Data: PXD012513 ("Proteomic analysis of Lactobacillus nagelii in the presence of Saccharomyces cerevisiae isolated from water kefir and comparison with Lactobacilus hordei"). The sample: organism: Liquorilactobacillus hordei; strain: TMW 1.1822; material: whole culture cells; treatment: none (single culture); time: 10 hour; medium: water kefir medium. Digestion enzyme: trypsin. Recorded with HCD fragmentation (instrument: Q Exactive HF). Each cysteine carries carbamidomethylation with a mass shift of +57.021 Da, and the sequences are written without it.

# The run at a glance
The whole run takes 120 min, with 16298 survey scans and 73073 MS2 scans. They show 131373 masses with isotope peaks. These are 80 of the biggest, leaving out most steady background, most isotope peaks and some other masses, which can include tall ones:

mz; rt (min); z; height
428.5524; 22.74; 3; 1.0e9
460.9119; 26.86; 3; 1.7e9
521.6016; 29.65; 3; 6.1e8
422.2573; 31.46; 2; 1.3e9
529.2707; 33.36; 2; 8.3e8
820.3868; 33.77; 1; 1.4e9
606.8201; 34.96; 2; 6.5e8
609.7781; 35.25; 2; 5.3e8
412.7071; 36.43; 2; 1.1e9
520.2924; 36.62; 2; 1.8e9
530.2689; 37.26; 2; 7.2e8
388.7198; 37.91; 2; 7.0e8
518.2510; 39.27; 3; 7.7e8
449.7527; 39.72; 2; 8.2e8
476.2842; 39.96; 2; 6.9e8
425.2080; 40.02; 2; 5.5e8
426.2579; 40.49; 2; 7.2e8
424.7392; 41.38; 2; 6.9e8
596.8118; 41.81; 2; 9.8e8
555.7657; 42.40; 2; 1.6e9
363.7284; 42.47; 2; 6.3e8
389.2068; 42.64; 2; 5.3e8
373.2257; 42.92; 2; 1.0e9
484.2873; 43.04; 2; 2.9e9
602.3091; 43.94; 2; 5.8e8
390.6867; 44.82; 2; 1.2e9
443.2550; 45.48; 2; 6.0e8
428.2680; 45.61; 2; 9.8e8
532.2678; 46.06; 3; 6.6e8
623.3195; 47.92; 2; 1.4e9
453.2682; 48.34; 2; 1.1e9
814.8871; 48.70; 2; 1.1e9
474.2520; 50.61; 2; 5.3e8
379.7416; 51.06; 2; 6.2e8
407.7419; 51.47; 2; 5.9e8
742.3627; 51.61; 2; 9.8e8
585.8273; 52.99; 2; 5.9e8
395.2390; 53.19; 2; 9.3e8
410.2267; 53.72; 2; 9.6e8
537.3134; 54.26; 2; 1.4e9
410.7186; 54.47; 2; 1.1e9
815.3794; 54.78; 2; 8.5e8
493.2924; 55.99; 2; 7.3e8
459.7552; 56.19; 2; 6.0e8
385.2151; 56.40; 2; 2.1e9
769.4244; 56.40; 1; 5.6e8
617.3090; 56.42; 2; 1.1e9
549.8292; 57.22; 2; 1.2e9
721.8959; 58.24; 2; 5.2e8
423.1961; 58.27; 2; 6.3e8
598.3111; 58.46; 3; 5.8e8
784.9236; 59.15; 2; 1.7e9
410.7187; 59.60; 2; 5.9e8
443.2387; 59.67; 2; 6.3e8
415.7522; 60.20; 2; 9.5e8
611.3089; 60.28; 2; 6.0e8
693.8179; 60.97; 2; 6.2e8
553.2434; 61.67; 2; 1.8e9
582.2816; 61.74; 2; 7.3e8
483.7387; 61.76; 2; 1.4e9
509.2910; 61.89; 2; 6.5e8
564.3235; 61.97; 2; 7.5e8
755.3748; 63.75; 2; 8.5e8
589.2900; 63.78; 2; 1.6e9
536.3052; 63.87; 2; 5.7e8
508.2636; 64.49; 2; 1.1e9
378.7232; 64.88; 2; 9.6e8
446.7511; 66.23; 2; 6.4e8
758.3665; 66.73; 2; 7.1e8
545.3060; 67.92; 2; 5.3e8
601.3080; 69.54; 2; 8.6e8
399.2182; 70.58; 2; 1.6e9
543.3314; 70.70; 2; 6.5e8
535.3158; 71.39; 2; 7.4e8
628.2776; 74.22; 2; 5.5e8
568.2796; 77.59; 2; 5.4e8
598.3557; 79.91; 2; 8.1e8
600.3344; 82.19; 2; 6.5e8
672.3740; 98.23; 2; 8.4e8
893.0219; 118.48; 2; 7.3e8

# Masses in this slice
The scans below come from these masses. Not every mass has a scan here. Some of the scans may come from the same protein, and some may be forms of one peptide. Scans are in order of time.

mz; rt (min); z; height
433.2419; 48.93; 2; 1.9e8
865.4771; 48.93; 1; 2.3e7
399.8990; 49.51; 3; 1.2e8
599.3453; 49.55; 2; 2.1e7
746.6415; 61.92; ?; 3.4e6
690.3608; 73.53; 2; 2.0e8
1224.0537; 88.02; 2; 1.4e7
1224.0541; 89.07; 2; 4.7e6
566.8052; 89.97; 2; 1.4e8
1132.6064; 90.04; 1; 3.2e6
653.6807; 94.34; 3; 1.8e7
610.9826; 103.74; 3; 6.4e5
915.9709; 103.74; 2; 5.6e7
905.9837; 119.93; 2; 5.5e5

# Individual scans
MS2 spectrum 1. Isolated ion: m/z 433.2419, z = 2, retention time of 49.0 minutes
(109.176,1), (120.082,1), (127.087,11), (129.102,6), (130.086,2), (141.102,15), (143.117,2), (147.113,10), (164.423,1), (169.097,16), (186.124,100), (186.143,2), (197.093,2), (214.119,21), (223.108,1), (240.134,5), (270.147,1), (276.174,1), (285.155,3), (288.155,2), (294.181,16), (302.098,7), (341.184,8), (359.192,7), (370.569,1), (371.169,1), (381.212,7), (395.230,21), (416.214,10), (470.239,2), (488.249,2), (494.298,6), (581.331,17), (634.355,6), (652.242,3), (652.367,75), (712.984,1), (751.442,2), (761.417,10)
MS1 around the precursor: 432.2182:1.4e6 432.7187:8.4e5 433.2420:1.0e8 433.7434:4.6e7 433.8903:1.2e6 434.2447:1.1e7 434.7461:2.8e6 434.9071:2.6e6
Marked peaks: {"y1 +K": 147.113, "y2 +F": 294.181, "y3 +T": 395.230, "y4 +V": 494.298, "y5 +S": 581.331, "y6 +A": 652.367, "y7 +V": 751.442, "b2 +NV": 214.119, "b3 +A": 285.155, "y1-18": 129.102, "y1-17": 130.086, "y6-18": 634.355, "b2-17": 197.093, "a2": 186.124, "internal SVT-18": 270.147, "internal SVT": 288.155, "internal ASVT": 359.192, "imm F": 120.082}
Candidates:
1. NVASVTFK (secure)
Source protein: BMP family ABC transporter substrate-binding protein (BSQ49_11380, A0A3Q8CY96, Liquorilactobacillus hordei)

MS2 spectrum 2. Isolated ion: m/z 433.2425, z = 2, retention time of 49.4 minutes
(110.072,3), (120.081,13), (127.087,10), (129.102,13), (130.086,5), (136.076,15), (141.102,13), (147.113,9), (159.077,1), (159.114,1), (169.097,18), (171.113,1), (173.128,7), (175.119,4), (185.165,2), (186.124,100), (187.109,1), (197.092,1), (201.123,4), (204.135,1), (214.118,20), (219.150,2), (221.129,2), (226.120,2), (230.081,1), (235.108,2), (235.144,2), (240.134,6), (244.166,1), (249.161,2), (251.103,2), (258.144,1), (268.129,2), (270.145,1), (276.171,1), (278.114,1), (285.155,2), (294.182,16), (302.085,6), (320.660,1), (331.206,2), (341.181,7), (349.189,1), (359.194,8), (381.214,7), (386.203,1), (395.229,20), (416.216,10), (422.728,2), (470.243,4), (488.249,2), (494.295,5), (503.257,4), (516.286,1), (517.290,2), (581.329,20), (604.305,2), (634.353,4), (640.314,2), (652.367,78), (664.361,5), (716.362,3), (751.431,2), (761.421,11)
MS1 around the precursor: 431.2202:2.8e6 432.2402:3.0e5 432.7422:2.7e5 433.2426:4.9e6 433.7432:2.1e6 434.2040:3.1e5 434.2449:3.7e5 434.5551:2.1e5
The same precursor as scan 1 and at about the same time. Recurring here: scan 1's b3, y1, y2, y3, y4, y5, y6 and y7.
Marked peaks: {"y1 +K": 147.113, "y2 +F": 294.182, "y3 +T": 395.229, "y4 +V": 494.295, "y5 +S": 581.329, "y6 +A": 652.367, "y7 +V": 751.431, "b2 +NV": 214.118, "b3 +A": 285.155, "y1-18": 129.102, "y1-17": 130.086, "y2-18": 276.171, "y6-18": 634.353, "b2-17": 197.092, "b3-17": 268.129, "a2": 186.124, "internal AS": 159.077, "internal SV-28": 159.114, "internal SV-18": 169.097, "internal VA": 171.113, "internal VT-28": 173.128, "internal SV": 187.109, "internal VT": 201.123, "internal VAS-18": 240.134, "internal VAS": 258.144, "internal ASVT": 359.194, "imm F": 120.081}
Candidates:
1. NVASVTFK (secure)
Source protein: BMP family ABC transporter substrate-binding protein (BSQ49_11380, A0A3Q8CY96, Liquorilactobacillus hordei)

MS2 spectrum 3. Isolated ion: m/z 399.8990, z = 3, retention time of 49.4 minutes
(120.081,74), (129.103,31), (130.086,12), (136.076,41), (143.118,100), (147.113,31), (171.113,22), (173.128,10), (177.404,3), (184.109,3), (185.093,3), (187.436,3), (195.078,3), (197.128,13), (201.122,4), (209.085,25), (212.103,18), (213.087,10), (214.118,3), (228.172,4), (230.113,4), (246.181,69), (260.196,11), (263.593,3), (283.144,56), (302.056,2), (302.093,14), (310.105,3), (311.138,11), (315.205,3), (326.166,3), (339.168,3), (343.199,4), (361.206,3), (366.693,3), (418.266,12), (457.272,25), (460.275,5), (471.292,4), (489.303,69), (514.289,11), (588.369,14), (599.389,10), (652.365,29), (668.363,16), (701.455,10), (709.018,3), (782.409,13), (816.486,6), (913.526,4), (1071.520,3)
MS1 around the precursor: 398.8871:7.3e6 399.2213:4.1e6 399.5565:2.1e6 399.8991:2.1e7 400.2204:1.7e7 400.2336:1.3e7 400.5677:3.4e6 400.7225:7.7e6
Marked peaks: {"y1 +K": 147.113, "y2 +V": 246.181, "y3 +D": 361.206, "y4 +V": 460.275, "y5 +K": 588.369, "y6 +I": 701.455, "y7 +D": 816.486, "y8 +P": 913.526, "y8^2": 457.272, "y9^2 +N": 514.289, "b2 +AV": 171.113, "y1-18": 129.103, "y1-17": 130.086, "y2-18": 228.172, "y3-18": 343.199, "a2": 143.118, "internal PDIKVD": 668.363}
Candidates:
1. AVNPDIKVDVK (secure)
Source protein: BMP family ABC transporter substrate-binding protein (BSQ49_11380, A0A3Q8CY96, Liquorilactobacillus hordei)

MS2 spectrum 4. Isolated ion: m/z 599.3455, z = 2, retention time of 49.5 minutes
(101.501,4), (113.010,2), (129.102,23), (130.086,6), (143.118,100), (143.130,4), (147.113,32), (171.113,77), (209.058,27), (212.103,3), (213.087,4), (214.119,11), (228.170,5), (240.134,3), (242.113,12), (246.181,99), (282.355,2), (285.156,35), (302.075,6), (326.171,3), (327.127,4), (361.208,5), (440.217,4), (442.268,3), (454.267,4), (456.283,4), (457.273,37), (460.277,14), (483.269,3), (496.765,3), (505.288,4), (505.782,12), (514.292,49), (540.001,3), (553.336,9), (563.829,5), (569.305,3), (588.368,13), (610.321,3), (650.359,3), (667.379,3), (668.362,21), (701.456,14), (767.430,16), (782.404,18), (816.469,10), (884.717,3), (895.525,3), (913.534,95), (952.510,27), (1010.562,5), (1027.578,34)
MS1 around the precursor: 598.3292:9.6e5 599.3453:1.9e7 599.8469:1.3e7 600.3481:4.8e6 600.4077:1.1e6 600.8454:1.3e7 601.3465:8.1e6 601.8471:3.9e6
The same neutral mass as scan 3, in a different charge state and at about the same time. Recurring here: scan 3's y2, y3, y4, y5, y6, y8, y8^2 and y9^2.
Marked peaks: {"y1 +K": 147.113, "y2 +V": 246.181, "y3 +D": 361.208, "y4 +V": 460.277, "y5 +K": 588.368, "y6 +I": 701.456, "y8 +PD": 913.534, "y8^2": 457.273, "y9 +N": 1027.578, "y9^2": 514.292, "y10^2 +V": 563.829, "b2 +AV": 171.113, "b3 +N": 285.156, "b6 +PDI": 610.321, "b9 +KVD": 952.510, "y1-18": 129.102, "y1-17": 130.086, "y2-18": 228.170, "y4-18": 442.268, "y8-18": 895.525, "y9-17": 1010.562, "y9-18^2": 505.288, "y9-17^2": 505.782, "a2": 143.118, "internal NP": 212.103, "internal PD": 213.087, "internal VN": 214.119, "internal PDI": 326.171, "internal NPD": 327.127, "internal NPDI": 440.217, "internal PDIK": 454.267, "internal DIKV": 456.283, "internal PDIKV": 553.336, "internal PDIKVD": 668.362}
Candidates:
1. AVNPDIKVDVK (secure)
Source protein: BMP family ABC transporter substrate-binding protein (BSQ49_11380, A0A3Q8CY96, Liquorilactobacillus hordei)

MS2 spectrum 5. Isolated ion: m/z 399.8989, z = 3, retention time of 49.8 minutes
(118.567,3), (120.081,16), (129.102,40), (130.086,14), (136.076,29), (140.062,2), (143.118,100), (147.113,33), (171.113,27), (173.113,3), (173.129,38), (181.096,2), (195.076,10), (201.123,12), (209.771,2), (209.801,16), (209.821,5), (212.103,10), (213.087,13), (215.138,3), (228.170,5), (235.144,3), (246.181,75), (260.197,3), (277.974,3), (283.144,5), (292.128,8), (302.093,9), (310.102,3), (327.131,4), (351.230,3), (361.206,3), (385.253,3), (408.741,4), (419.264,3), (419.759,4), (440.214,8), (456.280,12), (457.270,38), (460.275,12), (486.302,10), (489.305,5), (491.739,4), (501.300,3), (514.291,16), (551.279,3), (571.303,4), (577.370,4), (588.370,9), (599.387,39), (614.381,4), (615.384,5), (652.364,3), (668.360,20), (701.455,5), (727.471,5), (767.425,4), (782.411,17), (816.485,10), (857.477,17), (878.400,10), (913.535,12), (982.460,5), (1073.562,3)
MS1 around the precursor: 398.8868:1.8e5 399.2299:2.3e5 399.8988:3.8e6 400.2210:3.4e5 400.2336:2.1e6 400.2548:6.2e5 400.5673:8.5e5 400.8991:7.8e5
Same precursor as scan 3 and at about the same time. Recurring here: scan 3's y3, y4, y5, y6, y7, y8, y8^2 and y9^2.
Marked peaks: {"y1 +K": 147.113, "y2 +V": 246.181, "y3 +D": 361.206, "y4 +V": 460.275, "y5 +K": 588.370, "y6 +I": 701.455, "y6^2": 351.230, "y7 +D": 816.485, "y7^2": 408.741, "y8 +P": 913.535, "y8^2": 457.270, "y9^2 +N": 514.291, "b2 +AV": 171.113, "y1-18": 129.102, "y1-17": 130.086, "y2-18": 228.170, "a2": 143.118, "internal NP": 212.103, "internal PD": 213.087, "internal NPD": 327.131, "internal NPDI": 440.214, "internal DIKV": 456.280, "internal PDIKVD": 668.360}
Candidates:
1. AVNPDIKVDVK (secure)
Source protein: BMP family ABC transporter substrate-binding protein (BSQ49_11380, A0A3Q8CY96, Liquorilactobacillus hordei)

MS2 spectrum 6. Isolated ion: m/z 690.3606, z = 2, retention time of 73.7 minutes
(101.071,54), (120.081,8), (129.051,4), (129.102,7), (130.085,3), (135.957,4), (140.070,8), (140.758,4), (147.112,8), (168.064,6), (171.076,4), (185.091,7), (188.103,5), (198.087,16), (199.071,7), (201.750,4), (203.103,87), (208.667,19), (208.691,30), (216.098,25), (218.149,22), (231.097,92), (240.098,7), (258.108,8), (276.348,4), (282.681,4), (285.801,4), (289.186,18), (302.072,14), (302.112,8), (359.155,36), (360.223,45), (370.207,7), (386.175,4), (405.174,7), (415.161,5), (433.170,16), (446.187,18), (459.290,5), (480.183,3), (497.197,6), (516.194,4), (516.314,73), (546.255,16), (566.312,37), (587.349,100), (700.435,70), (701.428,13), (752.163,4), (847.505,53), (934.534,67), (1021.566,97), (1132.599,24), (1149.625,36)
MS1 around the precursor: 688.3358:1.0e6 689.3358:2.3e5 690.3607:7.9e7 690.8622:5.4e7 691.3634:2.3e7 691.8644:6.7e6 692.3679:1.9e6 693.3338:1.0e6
Marked peaks: {"y1 +K": 147.112, "y2 +A": 218.149, "y3 +A": 289.186, "y4 +A": 360.223, "y5 +V": 459.290, "y6 +G": 516.314, "y7 +A": 587.349, "y8 +L": 700.435, "y9 +F": 847.505, "y10 +S": 934.534, "y11 +S": 1021.566, "y12 +Q": 1149.625, "b2 +TE": 231.097, "b3 +Q": 359.155, "b4 +S": 446.187, "y1-18": 129.102, "y1-17": 130.085, "y12-17": 1132.599, "y12-18^2": 566.312, "b5-17": 516.194, "a2": 203.103, "internal QS-28": 188.103, "internal QS-18": 198.087, "internal QS": 216.098, "internal EQ-18": 240.098, "internal EQ": 258.108, "imm Q": 101.071, "imm F": 120.081}
Candidates:
1. TEQSSFLAGVAAAK (secure)
Source protein: BMP family ABC transporter substrate-binding protein (BSQ49_11380, A0A3Q8CY96, Liquorilactobacillus hordei)

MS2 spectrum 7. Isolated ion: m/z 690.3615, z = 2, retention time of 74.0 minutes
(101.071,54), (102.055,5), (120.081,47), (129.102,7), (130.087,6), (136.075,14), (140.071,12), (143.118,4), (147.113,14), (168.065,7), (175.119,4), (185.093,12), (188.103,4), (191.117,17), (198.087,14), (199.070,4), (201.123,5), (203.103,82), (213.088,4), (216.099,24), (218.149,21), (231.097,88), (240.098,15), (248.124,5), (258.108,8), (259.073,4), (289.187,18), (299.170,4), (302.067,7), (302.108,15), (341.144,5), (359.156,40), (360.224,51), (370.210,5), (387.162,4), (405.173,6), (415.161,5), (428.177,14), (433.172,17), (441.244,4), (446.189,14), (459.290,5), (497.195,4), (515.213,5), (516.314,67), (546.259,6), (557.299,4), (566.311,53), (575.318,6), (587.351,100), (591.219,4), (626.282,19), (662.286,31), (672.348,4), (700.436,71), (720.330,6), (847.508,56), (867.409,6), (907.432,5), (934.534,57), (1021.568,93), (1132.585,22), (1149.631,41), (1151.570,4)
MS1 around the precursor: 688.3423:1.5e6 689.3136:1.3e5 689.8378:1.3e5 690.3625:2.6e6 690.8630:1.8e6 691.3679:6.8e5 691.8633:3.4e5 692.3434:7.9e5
The same precursor as scan 6 and at about the same time. The peaks in common include scan 6's y5, y6, y7, y8, y9, y10, y11 and y12.
Marked peaks: {"y1 +K": 147.113, "y2 +A": 218.149, "y3 +A": 289.187, "y4 +A": 360.224, "y5 +V": 459.290, "y6 +G": 516.314, "y7 +A": 587.351, "y8 +L": 700.436, "y9 +F": 847.508, "y10 +S": 934.534, "y11 +S": 1021.568, "y12 +Q": 1149.631, "y12^2": 575.318, "b2 +TE": 231.097, "b3 +Q": 359.156, "b4 +S": 446.189, "y1-18": 129.102, "y1-17": 130.087, "y2-17": 201.123, "y12-18^2": 566.311, "b2-18": 213.088, "b3-18": 341.144, "b4-18": 428.177, "b5-18": 515.213, "a2": 203.103, "internal QS-28": 188.103, "internal QS-18": 198.087, "internal QS": 216.099, "internal EQ-18": 240.098, "internal EQ": 258.108, "internal AGVA": 299.170, "imm Q": 101.071, "imm E": 102.055, "imm F": 120.081}
Candidates:
1. TEQSSFLAGVAAAK (secure)
Source protein: BMP family ABC transporter substrate-binding protein (BSQ49_11380, A0A3Q8CY96, Liquorilactobacillus hordei)

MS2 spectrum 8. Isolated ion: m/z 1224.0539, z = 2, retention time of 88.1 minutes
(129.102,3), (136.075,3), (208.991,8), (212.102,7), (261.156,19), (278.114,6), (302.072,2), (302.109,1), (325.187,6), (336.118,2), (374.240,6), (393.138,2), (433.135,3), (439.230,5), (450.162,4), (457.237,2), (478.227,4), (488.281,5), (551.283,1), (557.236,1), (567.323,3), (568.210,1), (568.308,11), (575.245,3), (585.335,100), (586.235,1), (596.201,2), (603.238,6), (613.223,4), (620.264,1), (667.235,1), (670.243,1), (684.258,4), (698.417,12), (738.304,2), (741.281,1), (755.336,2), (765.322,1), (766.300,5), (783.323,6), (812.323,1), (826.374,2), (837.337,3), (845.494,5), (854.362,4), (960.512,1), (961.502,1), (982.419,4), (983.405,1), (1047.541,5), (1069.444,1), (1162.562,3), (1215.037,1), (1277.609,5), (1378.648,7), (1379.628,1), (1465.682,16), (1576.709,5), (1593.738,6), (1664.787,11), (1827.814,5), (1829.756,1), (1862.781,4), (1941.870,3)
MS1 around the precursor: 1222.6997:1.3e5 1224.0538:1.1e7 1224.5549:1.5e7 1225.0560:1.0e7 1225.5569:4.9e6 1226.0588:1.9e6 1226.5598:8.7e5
Marked peaks: {"y2 +NK": 261.156, "y3 +I": 374.240, "y4 +N": 488.281, "y5 +P": 585.335, "y6 +L": 698.417, "y7 +F": 845.494, "y8 +D": 960.512, "y9 +S": 1047.541, "y10 +D": 1162.562, "y11 +D": 1277.609, "y12 +T": 1378.648, "y13 +S": 1465.682, "y14 +Q": 1593.738, "y15 +A": 1664.787, "y16 +Y": 1827.814, "y17 +N": 1941.870, "b6": 620.264, "b7 +Y": 783.323, "b8 +A": 854.362, "b9 +Q": 982.419, "b10 +S": 1069.444, "b17": 1862.781, "y1-18": 129.102, "y5-17": 568.308, "y14-17": 1576.709, "b6-17": 603.238, "b7-18": 765.322, "b7-17": 766.300, "b8-17": 837.337, "a7": 755.336, "a8": 826.374, "precursor-18^2": 1215.037, "internal PN": 212.102, "internal YN": 278.114, "internal LPN": 325.187, "internal N[Deamidated]GY": 336.118, "internal PNIN": 439.230, "internal N[Deamidated]GYN": 450.162, "imm Y": 136.075}
Candidates:
1. GIN[Deamidated]GYNYAQSTDDSDFLPNINK (probable)
Source protein: BMP family ABC transporter substrate-binding protein (BSQ49_11380, A0A3Q8CY96, Liquorilactobacillus hordei)

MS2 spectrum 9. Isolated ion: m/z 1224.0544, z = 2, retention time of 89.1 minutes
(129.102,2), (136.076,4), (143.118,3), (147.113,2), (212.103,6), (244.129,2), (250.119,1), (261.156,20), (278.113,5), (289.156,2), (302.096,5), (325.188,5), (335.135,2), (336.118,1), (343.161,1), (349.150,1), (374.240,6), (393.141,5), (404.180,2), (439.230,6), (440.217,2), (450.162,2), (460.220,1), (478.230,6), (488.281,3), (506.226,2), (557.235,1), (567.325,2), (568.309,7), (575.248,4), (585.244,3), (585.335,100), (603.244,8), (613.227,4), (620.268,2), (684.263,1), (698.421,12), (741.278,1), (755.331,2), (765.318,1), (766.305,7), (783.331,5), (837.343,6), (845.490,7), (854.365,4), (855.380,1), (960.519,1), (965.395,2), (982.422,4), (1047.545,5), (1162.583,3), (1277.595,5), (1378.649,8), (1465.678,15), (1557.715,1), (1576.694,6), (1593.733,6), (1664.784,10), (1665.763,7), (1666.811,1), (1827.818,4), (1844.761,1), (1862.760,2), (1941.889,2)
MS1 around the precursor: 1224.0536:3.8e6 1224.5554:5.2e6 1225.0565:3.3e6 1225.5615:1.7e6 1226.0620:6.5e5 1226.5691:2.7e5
Same precursor as scan 8. Recurring here: that scan's y10, y11, y12, y13, y14, y15, y16 and y17.
Marked peaks: {"y1 +K": 147.113, "y2 +N": 261.156, "y3 +I": 374.240, "y4 +N": 488.281, "y5 +P": 585.335, "y6 +L": 698.421, "y7 +F": 845.490, "y8 +D": 960.519, "y9 +S": 1047.545, "y10 +D": 1162.583, "y11 +D": 1277.595, "y12 +T": 1378.649, "y13 +S": 1465.678, "y14 +Q": 1593.733, "y15 +A": 1664.784, "y16 +Y": 1827.818, "y17 +N": 1941.889, "b4": 343.161, "b5 +Y": 506.226, "b6 +N": 620.268, "b7 +Y": 783.331, "b8 +A": 854.365, "b9 +Q": 982.422, "b17": 1862.760, "y1-18": 129.102, "y2-17": 244.129, "y5-17": 568.309, "y14-17": 1576.694, "b6-17": 603.244, "b7-18": 765.318, "b7-17": 766.305, "b8-17": 837.343, "b9-17": 965.395, "b17-18": 1844.761, "a2": 143.118, "a5": 478.230, "a7": 755.331, "internal PN": 212.103, "internal YN-28": 250.119, "internal YN": 278.113, "internal LPN": 325.188, "internal GYN": 335.135, "internal N[Deamidated]GY": 336.118, "internal NYA": 349.150, "internal PNIN": 439.230, "internal N[Deamidated]GYN": 450.162, "imm Y": 136.076}
Candidates:
1. GIN[Deamidated]GYNYAQSTDDSDFLPNINK (probable)
Source protein: BMP family ABC transporter substrate-binding protein (BSQ49_11380, A0A3Q8CY96, Liquorilactobacillus hordei)

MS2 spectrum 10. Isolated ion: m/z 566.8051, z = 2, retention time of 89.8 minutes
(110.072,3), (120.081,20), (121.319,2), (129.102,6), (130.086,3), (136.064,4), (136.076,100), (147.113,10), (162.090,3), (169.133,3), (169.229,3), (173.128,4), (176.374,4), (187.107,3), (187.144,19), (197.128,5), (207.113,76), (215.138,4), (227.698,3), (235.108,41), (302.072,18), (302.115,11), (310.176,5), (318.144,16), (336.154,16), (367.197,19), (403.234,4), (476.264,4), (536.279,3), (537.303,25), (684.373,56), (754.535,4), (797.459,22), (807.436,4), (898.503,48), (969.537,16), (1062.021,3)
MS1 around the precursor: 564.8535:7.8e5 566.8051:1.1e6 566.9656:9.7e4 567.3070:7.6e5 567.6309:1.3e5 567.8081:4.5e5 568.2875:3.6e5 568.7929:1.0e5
Marked peaks: {"y1 +K": 147.113, "y2 +Y": 310.176, "y3 +G": 367.197, "y5 +GI": 537.303, "y6 +F": 684.373, "y7 +I": 797.459, "y8 +T": 898.503, "y9 +A": 969.537, "b2 +YA": 235.108, "b3 +T": 336.154, "y1-18": 129.102, "y1-17": 130.086, "y9-18^2": 476.264, "b3-18": 318.144, "a2": 207.113, "internal TI-28": 187.144, "internal TI-18": 197.128, "internal TI": 215.138, "imm F": 120.081, "imm Y": 136.076}
Candidates:
1. YATIFGIGYK (secure)
Source protein: BMP family ABC transporter substrate-binding protein (BSQ49_11380, A0A3Q8CY96, Liquorilactobacillus hordei)

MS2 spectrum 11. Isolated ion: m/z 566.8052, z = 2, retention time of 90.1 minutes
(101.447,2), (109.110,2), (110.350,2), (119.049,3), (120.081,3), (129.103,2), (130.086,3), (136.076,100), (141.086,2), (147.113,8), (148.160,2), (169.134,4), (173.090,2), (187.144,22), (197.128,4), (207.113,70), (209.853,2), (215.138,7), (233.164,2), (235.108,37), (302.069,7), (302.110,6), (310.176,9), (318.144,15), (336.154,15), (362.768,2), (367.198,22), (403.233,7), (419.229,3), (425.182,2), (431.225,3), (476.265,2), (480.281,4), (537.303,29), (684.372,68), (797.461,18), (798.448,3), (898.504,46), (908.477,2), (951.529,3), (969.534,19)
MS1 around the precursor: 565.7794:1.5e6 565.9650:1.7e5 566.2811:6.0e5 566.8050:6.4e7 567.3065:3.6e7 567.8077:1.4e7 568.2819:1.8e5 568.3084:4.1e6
The same precursor as scan 10 and at about the same time. Recurring here: scan 10's y1, y2, y3, y5, y6, y7, y8 and y9.
Marked peaks: {"y1 +K": 147.113, "y2 +Y": 310.176, "y3 +G": 367.198, "y4 +I": 480.281, "y5 +G": 537.303, "y6 +F": 684.372, "y7 +I": 797.461, "y8 +T": 898.504, "y9 +A": 969.534, "b2 +YA": 235.108, "b3 +T": 336.154, "y1-18": 129.103, "y1-17": 130.086, "y9-18": 951.529, "y9-18^2": 476.265, "b3-18": 318.144, "b4-18": 431.225, "a2": 207.113, "internal AT": 173.090, "internal TI-28": 187.144, "internal TI-18": 197.128, "internal TI": 215.138, "internal TIFG": 419.229, "imm F": 120.081, "imm Y": 136.076}
Candidates:
1. YATIFGIGYK (secure)
Source protein: BMP family ABC transporter substrate-binding protein (BSQ49_11380, A0A3Q8CY96, Liquorilactobacillus hordei)

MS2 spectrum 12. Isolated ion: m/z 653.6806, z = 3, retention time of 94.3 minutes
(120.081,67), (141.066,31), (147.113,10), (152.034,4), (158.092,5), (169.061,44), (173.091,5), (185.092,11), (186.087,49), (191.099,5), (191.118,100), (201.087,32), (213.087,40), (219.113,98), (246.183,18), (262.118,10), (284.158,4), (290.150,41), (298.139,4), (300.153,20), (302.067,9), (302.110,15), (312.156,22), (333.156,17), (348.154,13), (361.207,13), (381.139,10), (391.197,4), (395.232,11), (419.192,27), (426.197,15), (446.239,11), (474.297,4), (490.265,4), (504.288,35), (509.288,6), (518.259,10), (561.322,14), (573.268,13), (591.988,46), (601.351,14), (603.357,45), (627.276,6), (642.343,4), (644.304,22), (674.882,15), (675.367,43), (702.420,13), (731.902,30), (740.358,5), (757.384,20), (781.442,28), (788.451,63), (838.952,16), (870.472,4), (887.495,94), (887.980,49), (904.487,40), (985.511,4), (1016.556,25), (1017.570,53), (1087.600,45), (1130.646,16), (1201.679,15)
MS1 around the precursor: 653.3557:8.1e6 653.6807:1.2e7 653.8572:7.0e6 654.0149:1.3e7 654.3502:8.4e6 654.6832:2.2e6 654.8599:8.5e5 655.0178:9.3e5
Marked peaks: {"y1 +K": 147.113, "y4 +SNR": 504.288, "y5 +V": 603.357, "y6 +V": 702.420, "y7^2 +S": 395.232, "y8 +D": 904.487, "y9 +I": 1017.570, "y9^2": 509.288, "y10 +I": 1130.646, "y11 +A": 1201.679, "y11^2": 601.351, "y12^2 +F": 674.882, "y13^2 +N": 731.902, "y14^2 +V": 781.442, "y15^2 +D": 838.952, "y16^3 +P": 591.988, "b2 +AN": 186.087, "b2-17": 169.061, "b4-17": 381.139, "a2": 158.092, "internal PDV": 312.156, "internal NFA": 333.156, "internal NPDV": 426.197, "internal NFAI": 446.239, "internal PDVNF": 573.268, "internal PDVNFA": 644.304, "imm F": 120.081}
Candidates:
1. ANPDVNFAIIDSVVSNRK (secure)
Source protein: BMP family ABC transporter substrate-binding protein (BSQ49_11380, A0A3Q8CY96, Liquorilactobacillus hordei)
Looks chimeric with: AFAEVLNSLDVK, charge 2, m/z 653.36; its peaks: b2 219.113, y2 246.183, b3 290.150, y3 361.207, b4 419.192, b5 518.259, y5 561.322, y6 675.367, y7 788.451, y9 1016.556, y10 1087.600

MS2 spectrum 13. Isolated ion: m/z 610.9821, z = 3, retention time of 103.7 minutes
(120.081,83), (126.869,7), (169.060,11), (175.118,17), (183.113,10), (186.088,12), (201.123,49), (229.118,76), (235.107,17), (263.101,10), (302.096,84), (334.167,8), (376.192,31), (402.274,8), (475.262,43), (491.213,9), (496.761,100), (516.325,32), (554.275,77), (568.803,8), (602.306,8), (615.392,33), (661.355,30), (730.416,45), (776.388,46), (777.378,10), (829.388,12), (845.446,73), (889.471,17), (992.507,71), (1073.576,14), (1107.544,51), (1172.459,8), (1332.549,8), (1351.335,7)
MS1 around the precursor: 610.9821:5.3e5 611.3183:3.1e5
Against scan 12, the neutral mass is about 128.10 Da lighter. The peaks in common include that scan's b2. Shifted by that mass: scan 12's y4 to 376.192 (y3 here), y5 to 475.262 (y4 here), y8 to 776.388 (y7 here), y9 to 889.471 (y8 here).
Marked peaks: {"y1 +R": 175.118, "y3 +SN": 376.192, "y4 +V": 475.262, "y6 +SV": 661.355, "y7 +D": 776.388, "y8 +I": 889.471, "b2 +AN": 186.088, "b8": 829.388, "b2-17": 169.060, "imm F": 120.081}
Candidates:
1. ANPDVNFAIIDSVVSNR (secure)
Source protein: BMP family ABC transporter substrate-binding protein (BSQ49_11380, A0A3Q8CY96, Liquorilactobacillus hordei)

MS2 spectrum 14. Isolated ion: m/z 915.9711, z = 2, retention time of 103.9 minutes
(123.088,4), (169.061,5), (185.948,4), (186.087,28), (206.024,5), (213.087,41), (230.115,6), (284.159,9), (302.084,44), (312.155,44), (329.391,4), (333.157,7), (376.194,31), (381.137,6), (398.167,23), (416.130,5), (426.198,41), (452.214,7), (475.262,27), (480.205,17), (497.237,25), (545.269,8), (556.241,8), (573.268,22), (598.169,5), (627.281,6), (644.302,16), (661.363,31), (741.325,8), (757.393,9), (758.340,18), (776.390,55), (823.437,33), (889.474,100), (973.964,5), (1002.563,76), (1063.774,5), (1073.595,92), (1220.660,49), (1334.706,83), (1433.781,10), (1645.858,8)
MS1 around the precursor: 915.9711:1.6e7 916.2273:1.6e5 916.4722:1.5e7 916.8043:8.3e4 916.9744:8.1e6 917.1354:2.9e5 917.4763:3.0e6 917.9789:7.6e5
Same neutral mass as scan 13, in a different charge state and at about the same time. Shared peaks include scan 13's b2, y3, y4, y6, y7 and y8.
Marked peaks: {"y3 +SNR": 376.194, "y4 +V": 475.262, "y6 +SV": 661.363, "y7 +D": 776.390, "y8 +I": 889.474, "y9 +I": 1002.563, "y10 +A": 1073.595, "y11 +F": 1220.660, "y12 +N": 1334.706, "y13 +V": 1433.781, "y15 +PD": 1645.858, "y15^2": 823.437, "b2 +AN": 186.087, "b4 +PD": 398.167, "b5 +V": 497.237, "b7 +NF": 758.340, "b2-17": 169.061, "b4-17": 381.137, "b5-17": 480.205, "b7-17": 741.325, "internal PD": 213.087, "internal PDV": 312.155, "internal NFA": 333.157, "internal NPDV": 426.198, "internal PDVNF": 573.268, "internal PDVNFA": 644.302}
Candidates:
1. ANPDVNFAIIDSVVSNR (secure)
Source protein: BMP family ABC transporter substrate-binding protein (BSQ49_11380, A0A3Q8CY96, Liquorilactobacillus hordei)

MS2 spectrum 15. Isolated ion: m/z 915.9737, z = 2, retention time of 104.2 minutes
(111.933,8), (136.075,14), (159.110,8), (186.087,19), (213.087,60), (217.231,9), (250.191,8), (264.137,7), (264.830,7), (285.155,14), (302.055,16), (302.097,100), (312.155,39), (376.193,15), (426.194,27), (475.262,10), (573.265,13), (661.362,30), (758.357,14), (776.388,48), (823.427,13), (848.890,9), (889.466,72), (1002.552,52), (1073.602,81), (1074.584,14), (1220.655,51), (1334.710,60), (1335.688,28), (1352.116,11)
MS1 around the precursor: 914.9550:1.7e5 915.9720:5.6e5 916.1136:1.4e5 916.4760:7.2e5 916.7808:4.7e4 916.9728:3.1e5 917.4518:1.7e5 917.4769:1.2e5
The same precursor as scan 14 and at about the same time. The peaks in common include that scan's y6, y7, y8, y9, y10, y11, y12 and y15^2.
Marked peaks: {"y3 +SNR": 376.193, "y4 +V": 475.262, "y6 +SV": 661.362, "y7 +D": 776.388, "y8 +I": 889.466, "y9 +I": 1002.552, "y10 +A": 1073.602, "y11 +F": 1220.655, "y12 +N": 1334.710, "y15^2 +PDV": 823.427, "b2 +AN": 186.087, "b7": 758.357, "internal PD": 213.087, "internal PDV": 312.155, "internal NPDV": 426.194, "internal PDVNF": 573.265}
Candidates:
1. ANPDVNFAIIDSVVSNR (secure)
Source protein: BMP family ABC transporter substrate-binding protein (BSQ49_11380, A0A3Q8CY96, Liquorilactobacillus hordei)

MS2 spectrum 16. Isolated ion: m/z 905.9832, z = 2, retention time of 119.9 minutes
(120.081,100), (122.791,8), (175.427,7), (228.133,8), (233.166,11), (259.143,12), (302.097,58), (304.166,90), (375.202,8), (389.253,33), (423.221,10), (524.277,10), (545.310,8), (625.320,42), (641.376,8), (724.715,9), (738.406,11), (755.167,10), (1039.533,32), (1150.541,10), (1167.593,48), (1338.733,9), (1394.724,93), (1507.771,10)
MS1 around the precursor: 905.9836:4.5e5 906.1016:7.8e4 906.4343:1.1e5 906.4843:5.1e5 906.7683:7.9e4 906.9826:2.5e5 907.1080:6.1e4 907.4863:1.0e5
Marked peaks: {"y3 +FEK": 423.221, "y4 +T": 524.277, "y5 +T": 625.320, "y6 +I": 738.406, "y9 +SDV": 1039.533, "y10 +Q": 1167.593, "y13 +GGI": 1394.724, "b3 +VGF": 304.166, "internal IGG": 228.133, "internal GFIG": 375.202, "imm F": 120.081}
Candidates:
1. VGFIGGIQSDVITTFEK (secure)
Source protein: BMP family ABC transporter substrate-binding protein (BSQ49_11380, A0A3Q8CY96, Liquorilactobacillus hordei)

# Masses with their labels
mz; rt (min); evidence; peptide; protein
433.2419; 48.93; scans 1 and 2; NVASVTFK; BMP family ABC transporter substrate-binding protein (A0A3Q8CY96)
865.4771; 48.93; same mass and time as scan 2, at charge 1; NVASVTFK; BMP family ABC transporter substrate-binding protein (A0A3Q8CY96)
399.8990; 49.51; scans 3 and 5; AVNPDIKVDVK; BMP family ABC transporter substrate-binding protein (A0A3Q8CY96)
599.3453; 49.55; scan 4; AVNPDIKVDVK; BMP family ABC transporter substrate-binding protein (A0A3Q8CY96)
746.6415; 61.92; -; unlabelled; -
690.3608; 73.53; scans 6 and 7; TEQSSFLAGVAAAK; BMP family ABC transporter substrate-binding protein (A0A3Q8CY96)
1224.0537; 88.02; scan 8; GIN[Deamidated]GYNYAQSTDDSDFLPNINK; BMP family ABC transporter substrate-binding protein (A0A3Q8CY96)
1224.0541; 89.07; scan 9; GIN[Deamidated]GYNYAQSTDDSDFLPNINK; BMP family ABC transporter substrate-binding protein (A0A3Q8CY96)
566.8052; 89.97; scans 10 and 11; YATIFGIGYK; BMP family ABC transporter substrate-binding protein (A0A3Q8CY96)
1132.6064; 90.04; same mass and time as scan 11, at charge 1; YATIFGIGYK; BMP family ABC transporter substrate-binding protein (A0A3Q8CY96)
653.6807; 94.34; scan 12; ANPDVNFAIIDSVVSNRK; BMP family ABC transporter substrate-binding protein (A0A3Q8CY96)
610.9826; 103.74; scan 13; ANPDVNFAIIDSVVSNR; BMP family ABC transporter substrate-binding protein (A0A3Q8CY96)
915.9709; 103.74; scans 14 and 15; ANPDVNFAIIDSVVSNR; BMP family ABC transporter substrate-binding protein (A0A3Q8CY96)
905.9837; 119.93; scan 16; VGFIGGIQSDVITTFEK; BMP family ABC transporter substrate-binding protein (A0A3Q8CY96)

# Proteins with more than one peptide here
- Scans 1, 2, 3, 4, 5, 6, 7, 8, 9, 10, 11, 12, 13, 14, 15 and 16: 8 peptides of BMP family ABC transporter substrate-binding protein (BSQ49_11380, A0A3Q8CY96, Liquorilactobacillus hordei). These scans cover residues 70-91, 97-106, 117-156, 163-179 and 187-197 of its 340 residues.